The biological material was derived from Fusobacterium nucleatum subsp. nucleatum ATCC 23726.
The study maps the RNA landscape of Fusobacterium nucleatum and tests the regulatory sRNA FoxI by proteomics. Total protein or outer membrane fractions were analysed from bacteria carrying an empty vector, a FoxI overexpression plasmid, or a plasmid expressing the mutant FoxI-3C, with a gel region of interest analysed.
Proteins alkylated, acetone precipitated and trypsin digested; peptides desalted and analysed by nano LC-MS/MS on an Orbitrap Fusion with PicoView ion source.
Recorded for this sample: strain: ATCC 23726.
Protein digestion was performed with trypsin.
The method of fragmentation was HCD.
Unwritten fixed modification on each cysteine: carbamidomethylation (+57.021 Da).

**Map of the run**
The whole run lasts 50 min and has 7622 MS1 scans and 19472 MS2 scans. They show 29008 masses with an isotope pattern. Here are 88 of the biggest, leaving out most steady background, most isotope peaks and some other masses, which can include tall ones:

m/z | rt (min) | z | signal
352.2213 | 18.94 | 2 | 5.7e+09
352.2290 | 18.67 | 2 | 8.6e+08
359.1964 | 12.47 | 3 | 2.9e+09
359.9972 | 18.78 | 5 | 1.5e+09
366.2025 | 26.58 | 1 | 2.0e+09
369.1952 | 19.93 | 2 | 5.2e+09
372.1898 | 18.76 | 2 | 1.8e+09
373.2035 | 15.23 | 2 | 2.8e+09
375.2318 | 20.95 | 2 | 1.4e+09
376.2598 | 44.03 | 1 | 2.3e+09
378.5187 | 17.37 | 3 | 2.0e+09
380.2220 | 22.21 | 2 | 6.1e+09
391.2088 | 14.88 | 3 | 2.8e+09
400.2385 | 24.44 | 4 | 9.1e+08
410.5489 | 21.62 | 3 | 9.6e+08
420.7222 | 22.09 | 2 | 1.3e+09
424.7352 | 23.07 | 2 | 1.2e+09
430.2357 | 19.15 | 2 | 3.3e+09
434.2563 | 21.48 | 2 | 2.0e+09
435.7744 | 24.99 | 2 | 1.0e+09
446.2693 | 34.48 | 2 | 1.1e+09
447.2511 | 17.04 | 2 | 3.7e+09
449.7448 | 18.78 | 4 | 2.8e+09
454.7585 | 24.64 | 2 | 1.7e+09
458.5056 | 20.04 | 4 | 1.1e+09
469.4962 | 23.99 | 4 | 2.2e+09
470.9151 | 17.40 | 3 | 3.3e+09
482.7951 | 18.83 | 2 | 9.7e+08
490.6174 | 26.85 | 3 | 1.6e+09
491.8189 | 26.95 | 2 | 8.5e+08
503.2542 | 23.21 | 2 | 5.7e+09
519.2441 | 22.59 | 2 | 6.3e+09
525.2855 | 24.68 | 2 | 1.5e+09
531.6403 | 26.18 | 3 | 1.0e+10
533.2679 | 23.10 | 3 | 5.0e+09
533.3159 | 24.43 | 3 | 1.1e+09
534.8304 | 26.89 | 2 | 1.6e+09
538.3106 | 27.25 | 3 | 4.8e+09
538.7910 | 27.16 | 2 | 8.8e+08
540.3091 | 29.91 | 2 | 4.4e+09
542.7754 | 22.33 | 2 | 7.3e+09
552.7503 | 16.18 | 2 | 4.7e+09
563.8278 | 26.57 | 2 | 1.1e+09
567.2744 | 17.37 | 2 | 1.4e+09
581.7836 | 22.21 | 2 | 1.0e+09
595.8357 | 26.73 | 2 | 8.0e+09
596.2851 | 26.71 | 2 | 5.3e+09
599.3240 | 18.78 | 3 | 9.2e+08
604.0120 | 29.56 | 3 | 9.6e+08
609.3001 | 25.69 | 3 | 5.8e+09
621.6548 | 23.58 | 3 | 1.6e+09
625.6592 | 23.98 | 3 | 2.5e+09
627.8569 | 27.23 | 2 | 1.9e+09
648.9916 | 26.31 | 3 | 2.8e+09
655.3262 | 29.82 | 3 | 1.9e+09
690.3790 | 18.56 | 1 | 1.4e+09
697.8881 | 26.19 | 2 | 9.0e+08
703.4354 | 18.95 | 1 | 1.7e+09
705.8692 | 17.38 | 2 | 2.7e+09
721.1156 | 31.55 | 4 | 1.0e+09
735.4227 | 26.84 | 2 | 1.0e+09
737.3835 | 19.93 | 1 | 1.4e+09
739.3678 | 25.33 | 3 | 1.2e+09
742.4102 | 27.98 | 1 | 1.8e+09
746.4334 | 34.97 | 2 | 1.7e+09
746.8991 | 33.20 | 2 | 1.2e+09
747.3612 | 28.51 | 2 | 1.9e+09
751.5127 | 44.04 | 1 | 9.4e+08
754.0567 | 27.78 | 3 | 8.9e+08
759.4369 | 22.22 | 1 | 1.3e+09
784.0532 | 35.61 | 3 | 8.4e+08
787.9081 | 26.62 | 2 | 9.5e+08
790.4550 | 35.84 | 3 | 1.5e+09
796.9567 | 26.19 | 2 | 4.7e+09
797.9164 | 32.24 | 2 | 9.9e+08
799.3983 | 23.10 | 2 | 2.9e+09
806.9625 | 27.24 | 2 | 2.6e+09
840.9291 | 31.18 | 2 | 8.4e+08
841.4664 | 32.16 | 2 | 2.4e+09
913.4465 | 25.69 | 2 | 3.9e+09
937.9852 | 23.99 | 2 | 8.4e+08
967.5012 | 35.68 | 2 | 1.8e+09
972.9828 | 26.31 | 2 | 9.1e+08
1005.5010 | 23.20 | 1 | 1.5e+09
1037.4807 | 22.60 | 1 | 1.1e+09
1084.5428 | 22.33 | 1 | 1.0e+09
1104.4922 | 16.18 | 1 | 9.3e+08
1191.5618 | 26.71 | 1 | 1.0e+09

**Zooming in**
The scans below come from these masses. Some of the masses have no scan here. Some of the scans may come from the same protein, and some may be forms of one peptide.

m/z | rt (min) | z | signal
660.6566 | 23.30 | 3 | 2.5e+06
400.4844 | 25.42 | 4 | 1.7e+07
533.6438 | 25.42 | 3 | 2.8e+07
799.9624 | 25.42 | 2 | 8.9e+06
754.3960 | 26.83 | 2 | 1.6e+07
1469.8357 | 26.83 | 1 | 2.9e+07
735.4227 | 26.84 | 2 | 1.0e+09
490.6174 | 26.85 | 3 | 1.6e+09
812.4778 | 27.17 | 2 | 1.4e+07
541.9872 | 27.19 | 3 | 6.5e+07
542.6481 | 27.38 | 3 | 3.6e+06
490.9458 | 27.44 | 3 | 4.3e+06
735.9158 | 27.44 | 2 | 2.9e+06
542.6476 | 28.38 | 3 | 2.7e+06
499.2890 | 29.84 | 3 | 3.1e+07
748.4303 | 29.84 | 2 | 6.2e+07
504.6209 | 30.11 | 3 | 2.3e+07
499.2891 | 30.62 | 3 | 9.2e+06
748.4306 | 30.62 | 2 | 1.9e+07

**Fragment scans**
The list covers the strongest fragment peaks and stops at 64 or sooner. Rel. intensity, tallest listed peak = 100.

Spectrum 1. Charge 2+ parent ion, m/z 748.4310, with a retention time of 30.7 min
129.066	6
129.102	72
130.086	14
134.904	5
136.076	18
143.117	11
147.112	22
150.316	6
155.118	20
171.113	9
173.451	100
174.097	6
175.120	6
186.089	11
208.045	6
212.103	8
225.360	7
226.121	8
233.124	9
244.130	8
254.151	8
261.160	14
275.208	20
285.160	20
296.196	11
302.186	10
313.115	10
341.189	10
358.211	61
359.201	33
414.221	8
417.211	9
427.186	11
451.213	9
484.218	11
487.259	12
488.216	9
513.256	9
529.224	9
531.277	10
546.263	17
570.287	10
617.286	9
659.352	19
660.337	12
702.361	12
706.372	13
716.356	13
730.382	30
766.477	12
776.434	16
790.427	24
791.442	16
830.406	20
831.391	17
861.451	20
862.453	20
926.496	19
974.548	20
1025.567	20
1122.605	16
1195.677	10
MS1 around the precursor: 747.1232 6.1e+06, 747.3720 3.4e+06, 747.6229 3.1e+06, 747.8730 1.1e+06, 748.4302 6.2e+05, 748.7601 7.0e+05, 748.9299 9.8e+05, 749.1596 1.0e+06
Ions assigned: 147.112: y1 | 261.160: y2 | 358.211: y3 | 766.477: y7 | 302.186: b2 | 417.211: b3 | 546.263: b4 | 659.352: b5 | 730.382: b6 | 414.221: b7++ | 926.496: b8 | 1025.567: b9 | 129.102: y1-H2O | 130.086: y1-NH3 | 244.130: y2-NH3 | 285.160: b2-NH3 | 529.224: b4-NH3 | 296.196: internal PVV
Candidate: [Delta:H(2)C(2)]-FKDEIAPVVIPNK 90%

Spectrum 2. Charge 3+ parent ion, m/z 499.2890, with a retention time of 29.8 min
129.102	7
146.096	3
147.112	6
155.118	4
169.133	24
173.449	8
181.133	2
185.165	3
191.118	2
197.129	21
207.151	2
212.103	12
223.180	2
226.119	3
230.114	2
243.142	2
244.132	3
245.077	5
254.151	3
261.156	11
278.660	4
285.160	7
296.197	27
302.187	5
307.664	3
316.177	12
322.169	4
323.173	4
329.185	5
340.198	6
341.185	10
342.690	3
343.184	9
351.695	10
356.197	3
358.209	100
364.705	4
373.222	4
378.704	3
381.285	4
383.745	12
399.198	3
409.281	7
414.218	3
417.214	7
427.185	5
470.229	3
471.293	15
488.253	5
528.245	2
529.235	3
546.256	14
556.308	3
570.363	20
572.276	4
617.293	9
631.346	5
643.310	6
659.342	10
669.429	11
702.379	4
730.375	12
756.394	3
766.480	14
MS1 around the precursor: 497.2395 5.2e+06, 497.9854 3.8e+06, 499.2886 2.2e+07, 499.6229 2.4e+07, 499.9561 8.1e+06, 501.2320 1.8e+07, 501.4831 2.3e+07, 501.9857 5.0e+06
The same neutral mass as scan 1, at another charge. The peaks in common include scan 1's b4, b5, b6, b7++, y1, y2, y3 and y7.
Ions assigned: 147.112: y1 | 261.156: y2 | 358.209: y3 | 471.293: y4 | 570.363: y5 | 669.429: y6 | 766.480: y7 | 383.745: y7++ | 302.187: b2 | 417.214: b3 | 546.256: b4 | 659.342: b5 | 730.375: b6 | 414.218: b7++ | 129.102: y1-H2O | 244.132: y2-NH3 | 340.198: y3-H2O | 341.185: y3-NH3 | 285.160: b2-NH3 | 528.245: b4-H2O | 529.235: b4-NH3 | 146.096: a1 | 631.346: a5 | 702.379: a6 | 169.133: internal PV-CO | 197.129: internal PV | 212.103: internal PN | 245.077: internal DE | 296.197: internal PVV | 409.281: internal PVVI
Candidate: [Delta:H(2)C(2)]-FKDEIAPVVIPNK 85% / something else 15%

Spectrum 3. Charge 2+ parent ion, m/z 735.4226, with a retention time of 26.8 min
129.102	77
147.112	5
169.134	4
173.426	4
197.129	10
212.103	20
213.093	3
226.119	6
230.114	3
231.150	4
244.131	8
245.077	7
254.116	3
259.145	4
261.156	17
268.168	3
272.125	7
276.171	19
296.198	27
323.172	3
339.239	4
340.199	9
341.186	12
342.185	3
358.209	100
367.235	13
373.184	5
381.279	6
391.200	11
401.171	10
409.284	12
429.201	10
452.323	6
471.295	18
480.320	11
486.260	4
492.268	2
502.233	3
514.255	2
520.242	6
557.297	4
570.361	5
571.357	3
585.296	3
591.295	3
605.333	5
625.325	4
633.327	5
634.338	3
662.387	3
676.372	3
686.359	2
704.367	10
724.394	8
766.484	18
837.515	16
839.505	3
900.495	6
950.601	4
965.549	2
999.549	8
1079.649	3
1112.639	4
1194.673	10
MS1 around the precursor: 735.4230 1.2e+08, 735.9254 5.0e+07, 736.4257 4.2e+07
Compared with scan 2, the neutral mass is about 26.01 Da lighter. Shared peaks include scan 2's y1, y2, y3, y4, y5 and y7. Shifted by that mass: scan 2's b2 to 276.171, b3 to 391.200, b4 to 520.242, b5 to 633.327, b6 to 704.367.
Ions assigned: 147.112: y1 | 261.156: y2 | 358.209: y3 | 471.295: y4 | 570.361: y5 | 766.484: y7 | 837.515: y8 | 950.601: y9 | 1079.649: y10 | 1194.673: y11 | 276.171: b2 | 391.200: b3 | 520.242: b4 | 633.327: b5 | 704.367: b6 | 900.495: b8 | 999.549: b9 | 1112.639: b10 | 129.102: y1-H2O | 244.131: y2-NH3 | 340.199: y3-H2O | 341.186: y3-NH3 | 259.145: b2-NH3 | 373.184: b3-H2O | 502.233: b4-H2O | 686.359: b6-H2O | 605.333: a5 | 676.372: a6 | 169.134: internal PV-CO | 197.129: internal PV | 212.103: internal PN | 245.077: internal DE | 268.168: internal APV | 296.198: internal PVV | 367.235: internal APVV | 409.284: internal PVVI | 429.201: internal DEIA | 486.260: internal KDEI
Candidate: FKDEIAPVVIPNK 99%

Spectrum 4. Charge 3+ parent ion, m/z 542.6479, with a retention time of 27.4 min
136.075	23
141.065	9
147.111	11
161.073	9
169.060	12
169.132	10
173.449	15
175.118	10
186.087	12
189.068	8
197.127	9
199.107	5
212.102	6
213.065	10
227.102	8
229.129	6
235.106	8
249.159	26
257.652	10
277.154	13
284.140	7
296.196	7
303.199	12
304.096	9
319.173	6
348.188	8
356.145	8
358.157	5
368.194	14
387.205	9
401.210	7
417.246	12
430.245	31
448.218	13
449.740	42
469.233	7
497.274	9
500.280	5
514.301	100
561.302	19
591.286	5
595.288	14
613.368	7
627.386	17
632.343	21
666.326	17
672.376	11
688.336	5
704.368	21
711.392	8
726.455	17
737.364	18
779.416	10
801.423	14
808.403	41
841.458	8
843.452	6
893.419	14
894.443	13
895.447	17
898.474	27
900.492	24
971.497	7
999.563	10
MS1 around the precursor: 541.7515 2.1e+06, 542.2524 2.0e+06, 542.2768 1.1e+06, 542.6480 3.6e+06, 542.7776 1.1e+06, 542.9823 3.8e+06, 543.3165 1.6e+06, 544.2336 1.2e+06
Against scan 3, this peptide measures about 156.09 Da heavier. Recurring here: that scan's b6, b8, b9 and y1. Shifted by that mass: that scan's y2 to 417.246 (y3 here), y3 to 514.301 (y4 here), y4 to 627.386 (y5 here), y5 to 726.455 (y6 here).
Ions assigned: 147.111: y1 | 303.199: y2 | 417.246: y3 | 514.301: y4 | 257.652: y4++ | 627.386: y5 | 726.455: y6 | 704.368: b6 | 801.423: b7 | 401.210: b7++ | 900.492: b8 | 999.563: b9 | 500.280: b9++ | 497.274: y4-NH3 | 296.196: internal PVV | 368.194: internal PNK[Formyl]
Candidate: FKDEIAPVVIPNK[Formyl]K 75% / FKDEIAPVVIPNKK[Formyl] 15%

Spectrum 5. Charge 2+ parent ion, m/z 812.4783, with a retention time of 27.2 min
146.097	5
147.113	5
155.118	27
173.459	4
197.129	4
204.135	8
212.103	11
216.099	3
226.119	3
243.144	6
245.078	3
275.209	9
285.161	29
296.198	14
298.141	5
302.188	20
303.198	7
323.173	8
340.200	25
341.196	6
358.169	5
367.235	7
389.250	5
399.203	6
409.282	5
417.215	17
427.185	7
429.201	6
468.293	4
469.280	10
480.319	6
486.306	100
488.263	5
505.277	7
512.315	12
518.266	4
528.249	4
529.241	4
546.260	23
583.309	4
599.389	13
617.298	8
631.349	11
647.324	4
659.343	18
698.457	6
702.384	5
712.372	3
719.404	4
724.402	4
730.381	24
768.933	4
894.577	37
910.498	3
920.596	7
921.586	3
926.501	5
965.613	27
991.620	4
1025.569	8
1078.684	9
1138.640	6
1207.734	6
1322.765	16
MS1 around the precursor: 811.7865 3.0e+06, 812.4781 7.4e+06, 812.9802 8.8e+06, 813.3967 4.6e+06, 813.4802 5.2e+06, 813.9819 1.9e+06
Relative to scan 1, the neutral mass is about 128.09 Da heavier. Shared peaks include scan 1's b2, b3, b4, b5, b6, b8, b9 and y1. Shifted by that mass: that scan's y2 to 389.250 (y3 here), y3 to 486.306 (y4 here), y7 to 894.577 (y8 here).
Ions assigned: 147.113: y1 | 275.209: y2 | 389.250: y3 | 486.306: y4 | 599.389: y5 | 698.457: y6 | 894.577: y8 | 965.613: y9 | 1078.684: y10 | 1207.734: y11 | 1322.765: y12 | 302.188: b2 | 417.215: b3 | 546.260: b4 | 659.343: b5 | 730.381: b6 | 926.501: b8 | 1025.569: b9 | 1138.640: b10 | 468.293: y4-H2O | 469.280: y4-NH3 | 285.161: b2-NH3 | 399.203: b3-H2O | 528.249: b4-H2O | 712.372: b6-H2O | 146.097: a1 | 518.266: a4 | 631.349: a5 | 702.384: a6 | 197.129: internal PV | 212.103: internal PN | 243.144: internal NK | 245.078: internal DE | 296.198: internal PVV | 340.200: internal PNK | 367.235: internal APVV | 409.282: internal PVVI | 429.201: internal DEIA
Candidate: [Delta:H(2)C(2)]-FKDEIAPVVIPNKK 80% / something else 20%

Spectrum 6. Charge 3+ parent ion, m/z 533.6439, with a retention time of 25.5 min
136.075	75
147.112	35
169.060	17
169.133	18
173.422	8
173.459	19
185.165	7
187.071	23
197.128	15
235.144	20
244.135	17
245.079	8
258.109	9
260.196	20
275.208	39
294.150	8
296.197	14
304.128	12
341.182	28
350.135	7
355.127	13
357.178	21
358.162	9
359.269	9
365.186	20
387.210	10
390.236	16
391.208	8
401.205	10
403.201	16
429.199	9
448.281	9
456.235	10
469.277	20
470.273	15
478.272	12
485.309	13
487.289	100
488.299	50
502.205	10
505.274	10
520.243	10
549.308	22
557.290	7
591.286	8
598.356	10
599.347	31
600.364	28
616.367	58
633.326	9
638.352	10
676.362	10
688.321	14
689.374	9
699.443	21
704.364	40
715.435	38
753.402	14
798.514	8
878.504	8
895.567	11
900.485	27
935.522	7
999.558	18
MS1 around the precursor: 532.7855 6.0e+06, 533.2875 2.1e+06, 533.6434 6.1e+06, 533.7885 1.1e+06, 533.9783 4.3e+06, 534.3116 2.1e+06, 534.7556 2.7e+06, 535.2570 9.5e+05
Relative to scan 3, this peptide measures about 129.08 Da heavier. Recurring here: scan 3's b4, b5, b6, b8, b9 and y1. Shifted by that mass: scan 3's y2 to 390.236 (y3 here), y3 to 487.289 (y4 here), y4 to 600.364 (y5 here), y5 to 699.443 (y6 here), y7 to 895.567 (y8 here).
Ions assigned: 147.112: y1 | 275.208: y2 | 390.236: y3 | 487.289: y4 | 600.364: y5 | 699.443: y6 | 798.514: y7 | 895.567: y8 | 448.281: y8++ | 520.243: b4 | 633.326: b5 | 704.364: b6 | 401.205: b7++ | 900.485: b8 | 999.558: b9 | 469.277: y4-H2O | 296.197: internal PVV | 341.182: internal PN[Deamidated]K | 358.162: internal DEI | 429.199: internal DEIA
Candidate: FKDEIAPVVIPN[Deamidated]KK 90%

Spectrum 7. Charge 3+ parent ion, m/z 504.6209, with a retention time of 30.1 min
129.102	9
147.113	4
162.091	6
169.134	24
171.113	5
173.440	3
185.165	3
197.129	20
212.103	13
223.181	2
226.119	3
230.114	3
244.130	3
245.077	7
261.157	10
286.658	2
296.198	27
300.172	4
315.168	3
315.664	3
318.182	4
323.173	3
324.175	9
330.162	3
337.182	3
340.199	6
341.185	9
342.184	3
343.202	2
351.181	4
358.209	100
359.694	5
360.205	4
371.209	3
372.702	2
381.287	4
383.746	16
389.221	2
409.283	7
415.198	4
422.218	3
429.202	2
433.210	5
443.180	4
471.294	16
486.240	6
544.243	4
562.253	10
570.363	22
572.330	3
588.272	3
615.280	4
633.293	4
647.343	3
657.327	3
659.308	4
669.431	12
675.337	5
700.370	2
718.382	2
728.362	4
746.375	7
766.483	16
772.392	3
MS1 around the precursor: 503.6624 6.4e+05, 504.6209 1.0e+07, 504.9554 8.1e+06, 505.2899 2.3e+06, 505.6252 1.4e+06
Compared with scan 3, the neutral mass is about 42.01 Da heavier. Shared peaks include that scan's y1, y2, y3, y4, y5 and y7. Moved by the same mass: scan 3's b2 to 318.182, b3 to 433.210, b4 to 562.253, b5 to 675.337, b6 to 746.375.
Ions assigned: 147.113: y1 | 261.157: y2 | 358.209: y3 | 471.294: y4 | 570.363: y5 | 669.431: y6 | 766.483: y7 | 383.746: y7++ | 318.182: b2 | 433.210: b3 | 562.253: b4 | 675.337: b5 | 746.375: b6 | 422.218: b7++ | 129.102: y1-H2O | 244.130: y2-NH3 | 340.199: y3-H2O | 341.185: y3-NH3 | 300.172: b2-H2O | 415.198: b3-H2O | 544.243: b4-H2O | 657.327: b5-H2O | 728.362: b6-H2O | 162.091: a1 | 647.343: a5 | 718.382: a6 | 169.134: internal PV-CO | 197.129: internal PV | 212.103: internal PN | 245.077: internal DE | 296.198: internal PVV | 409.283: internal PVVI | 429.202: internal DEIA
Candidate: [Acetyl]-FKDEIAPVVIPNK 80% / something else 20%

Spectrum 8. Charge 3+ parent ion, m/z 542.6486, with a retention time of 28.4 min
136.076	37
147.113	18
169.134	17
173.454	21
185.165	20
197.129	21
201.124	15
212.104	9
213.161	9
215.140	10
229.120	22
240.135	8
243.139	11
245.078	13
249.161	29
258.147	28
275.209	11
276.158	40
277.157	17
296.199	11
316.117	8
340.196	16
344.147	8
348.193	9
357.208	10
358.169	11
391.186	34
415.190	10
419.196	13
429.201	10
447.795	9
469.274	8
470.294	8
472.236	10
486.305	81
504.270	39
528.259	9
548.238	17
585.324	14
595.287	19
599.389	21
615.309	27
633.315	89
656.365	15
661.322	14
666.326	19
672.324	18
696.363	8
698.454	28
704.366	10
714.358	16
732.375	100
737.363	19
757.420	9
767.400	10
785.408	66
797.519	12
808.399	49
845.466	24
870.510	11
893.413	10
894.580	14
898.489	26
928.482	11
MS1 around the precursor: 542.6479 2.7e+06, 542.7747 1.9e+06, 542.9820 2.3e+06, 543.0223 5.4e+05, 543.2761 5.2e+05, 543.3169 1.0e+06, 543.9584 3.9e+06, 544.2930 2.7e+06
Ions assigned: 147.113: y1 | 275.209: y2 | 486.305: y4 | 599.389: y5 | 698.454: y6 | 894.580: y8 | 447.795: y8++ | 419.196: b3 | 548.238: b4 | 661.322: b5 | 928.482: b8 | 469.274: y4-NH3 | 358.169: b6-NH3++ | 296.199: internal PVV | 429.201: internal DEIA
Candidate: [Formyl]-FKDEIAPVVIPNKK 85% / something else 15%

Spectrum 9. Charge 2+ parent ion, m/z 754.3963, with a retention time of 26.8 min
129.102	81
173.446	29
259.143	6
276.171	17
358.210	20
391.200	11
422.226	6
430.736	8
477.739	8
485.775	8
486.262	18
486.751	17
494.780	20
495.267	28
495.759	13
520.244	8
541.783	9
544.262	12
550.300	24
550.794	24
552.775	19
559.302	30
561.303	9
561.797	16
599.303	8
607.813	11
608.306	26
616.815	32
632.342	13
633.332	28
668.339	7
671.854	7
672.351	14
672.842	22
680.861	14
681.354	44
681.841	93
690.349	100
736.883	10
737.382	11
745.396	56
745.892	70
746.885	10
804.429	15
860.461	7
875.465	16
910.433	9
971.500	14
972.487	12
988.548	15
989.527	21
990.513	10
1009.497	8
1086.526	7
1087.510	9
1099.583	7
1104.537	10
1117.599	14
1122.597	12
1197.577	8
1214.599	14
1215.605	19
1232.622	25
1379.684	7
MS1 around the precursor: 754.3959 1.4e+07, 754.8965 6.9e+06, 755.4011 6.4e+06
Ions assigned: none
Candidate: unknown

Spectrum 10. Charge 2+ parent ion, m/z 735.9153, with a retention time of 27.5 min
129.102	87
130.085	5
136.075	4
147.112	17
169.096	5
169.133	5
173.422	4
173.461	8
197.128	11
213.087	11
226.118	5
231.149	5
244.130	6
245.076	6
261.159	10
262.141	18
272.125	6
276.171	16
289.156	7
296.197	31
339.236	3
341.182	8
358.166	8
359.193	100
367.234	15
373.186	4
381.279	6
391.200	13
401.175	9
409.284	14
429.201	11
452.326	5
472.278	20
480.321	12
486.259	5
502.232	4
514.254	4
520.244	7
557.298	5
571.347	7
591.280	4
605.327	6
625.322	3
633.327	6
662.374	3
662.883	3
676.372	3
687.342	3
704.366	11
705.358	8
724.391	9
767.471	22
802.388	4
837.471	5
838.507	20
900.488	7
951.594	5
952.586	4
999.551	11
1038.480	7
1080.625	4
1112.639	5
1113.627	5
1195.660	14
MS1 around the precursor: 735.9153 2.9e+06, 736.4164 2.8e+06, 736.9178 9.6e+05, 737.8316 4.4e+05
Compared with scan 3, the neutral mass is about 0.99 Da heavier. The peaks in common include that scan's b3, b4, b5, b6, b8, b9, b10 and y1. Moved by the same mass: scan 3's y2 to 262.141, y3 to 359.193, y4 to 472.278, y5 to 571.347, y7 to 767.471.
Ions assigned: 147.112: y1 | 262.141: y2 | 359.193: y3 | 472.278: y4 | 571.347: y5 | 767.471: y7 | 838.507: y8 | 951.594: y9 | 1080.625: y10 | 1195.660: y11 | 662.374: y12++ | 276.171: b2 | 391.200: b3 | 520.244: b4 | 633.327: b5 | 704.366: b6 | 900.488: b8 | 999.551: b9 | 1112.639: b10 | 129.102: y1-H2O | 130.085: y1-NH3 | 244.130: y2-H2O | 341.182: y3-H2O | 373.186: b3-H2O | 502.232: b4-H2O | 687.342: b6-NH3 | 605.327: a5 | 676.372: a6 | 169.096: internal AP | 169.133: internal PV-CO | 197.128: internal PV | 213.087: internal PN[Deamidated] | 245.076: internal DE | 296.197: internal PVV | 367.234: internal APVV | 409.284: internal PVVI | 429.201: internal DEIA | 486.259: internal KDEI
Candidate: FKDEIAPVVIPN[Deamidated]K 98%

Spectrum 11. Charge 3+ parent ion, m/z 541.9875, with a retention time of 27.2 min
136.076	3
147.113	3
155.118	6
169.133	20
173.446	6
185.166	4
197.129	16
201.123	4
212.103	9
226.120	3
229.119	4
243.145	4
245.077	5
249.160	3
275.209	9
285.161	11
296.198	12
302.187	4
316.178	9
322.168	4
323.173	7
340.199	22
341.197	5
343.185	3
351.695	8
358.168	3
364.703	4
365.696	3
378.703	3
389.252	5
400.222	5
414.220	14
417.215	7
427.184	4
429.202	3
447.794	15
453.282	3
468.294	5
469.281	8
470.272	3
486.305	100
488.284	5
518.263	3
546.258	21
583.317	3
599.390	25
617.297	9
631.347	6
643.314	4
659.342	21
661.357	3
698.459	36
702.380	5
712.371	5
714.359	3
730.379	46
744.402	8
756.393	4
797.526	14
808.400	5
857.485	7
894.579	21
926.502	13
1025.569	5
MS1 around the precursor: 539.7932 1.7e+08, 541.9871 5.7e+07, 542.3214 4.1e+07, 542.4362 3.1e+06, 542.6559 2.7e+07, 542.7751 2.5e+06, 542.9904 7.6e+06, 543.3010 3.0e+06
Relative to scan 1, this peptide measures about 128.09 Da heavier. Shared peaks include that scan's b3, b4, b5, b6, b7++, b8, b9 and y1. Moved by the same mass: that scan's y2 to 389.252 (y3 here), y3 to 486.305 (y4 here), y7 to 894.579 (y8 here).
Ions assigned: 147.113: y1 | 275.209: y2 | 389.252: y3 | 486.305: y4 | 599.390: y5 | 698.459: y6 | 797.526: y7 | 894.579: y8 | 447.794: y8++ | 302.187: b2 | 417.215: b3 | 546.258: b4 | 659.342: b5 | 730.379: b6 | 365.696: b6++ | 414.220: b7++ | 926.502: b8 | 1025.569: b9 | 468.294: y4-H2O | 469.281: y4-NH3 | 285.161: b2-NH3 | 712.371: b6-H2O | 518.263: a4 | 631.347: a5 | 702.380: a6 | 169.133: internal PV-CO | 197.129: internal PV | 212.103: internal PN | 243.145: internal NK | 245.077: internal DE | 296.198: internal PVV | 340.199: internal PNK | 429.202: internal DEIA | 453.282: internal IPNK
Candidate: [Delta:H(2)C(2)]-FKDEIAPVVIPNKK 90%

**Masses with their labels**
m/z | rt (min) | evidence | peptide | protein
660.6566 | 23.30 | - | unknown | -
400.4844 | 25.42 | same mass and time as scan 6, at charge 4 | FKDEIAPVVIPN[Deamidated]KK | atoB
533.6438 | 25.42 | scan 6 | FKDEIAPVVIPN[Deamidated]KK | atoB
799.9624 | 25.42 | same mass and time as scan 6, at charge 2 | FKDEIAPVVIPN[Deamidated]KK | atoB
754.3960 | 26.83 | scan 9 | unknown | -
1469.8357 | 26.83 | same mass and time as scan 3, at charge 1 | FKDEIAPVVIPNK | atoB
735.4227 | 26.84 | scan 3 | FKDEIAPVVIPNK | atoB
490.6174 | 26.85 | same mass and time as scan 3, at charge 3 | FKDEIAPVVIPNK | atoB
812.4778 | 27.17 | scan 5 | [Delta:H(2)C(2)]-FKDEIAPVVIPNKK (uncertain) | atoB, if the peptide is right
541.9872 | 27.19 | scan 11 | [Delta:H(2)C(2)]-FKDEIAPVVIPNKK | atoB
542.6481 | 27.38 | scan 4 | FKDEIAPVVIPNK[Formyl]K (site uncertain) | atoB
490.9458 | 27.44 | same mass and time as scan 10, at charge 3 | FKDEIAPVVIPN[Deamidated]K | atoB
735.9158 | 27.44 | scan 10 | FKDEIAPVVIPN[Deamidated]K | atoB
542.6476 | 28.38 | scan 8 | [Formyl]-FKDEIAPVVIPNKK | atoB
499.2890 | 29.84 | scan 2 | [Delta:H(2)C(2)]-FKDEIAPVVIPNK | atoB
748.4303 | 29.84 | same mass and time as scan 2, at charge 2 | [Delta:H(2)C(2)]-FKDEIAPVVIPNK | atoB
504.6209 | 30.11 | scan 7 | [Acetyl]-FKDEIAPVVIPNK (uncertain) | atoB, if the peptide is right
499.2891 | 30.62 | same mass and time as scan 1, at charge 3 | [Delta:H(2)C(2)]-FKDEIAPVVIPNK | atoB
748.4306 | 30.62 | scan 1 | [Delta:H(2)C(2)]-FKDEIAPVVIPNK | atoB

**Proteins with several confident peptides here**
- Scans 1, 2, 3, 4, 6, 8, 10 and 11: 2 peptides of Acetyl-CoA C-acetyltransferase (atoB, D5RE94). These scans cover residues 196-209 of its 402 residues. Scans 5 and 7 may belong here too.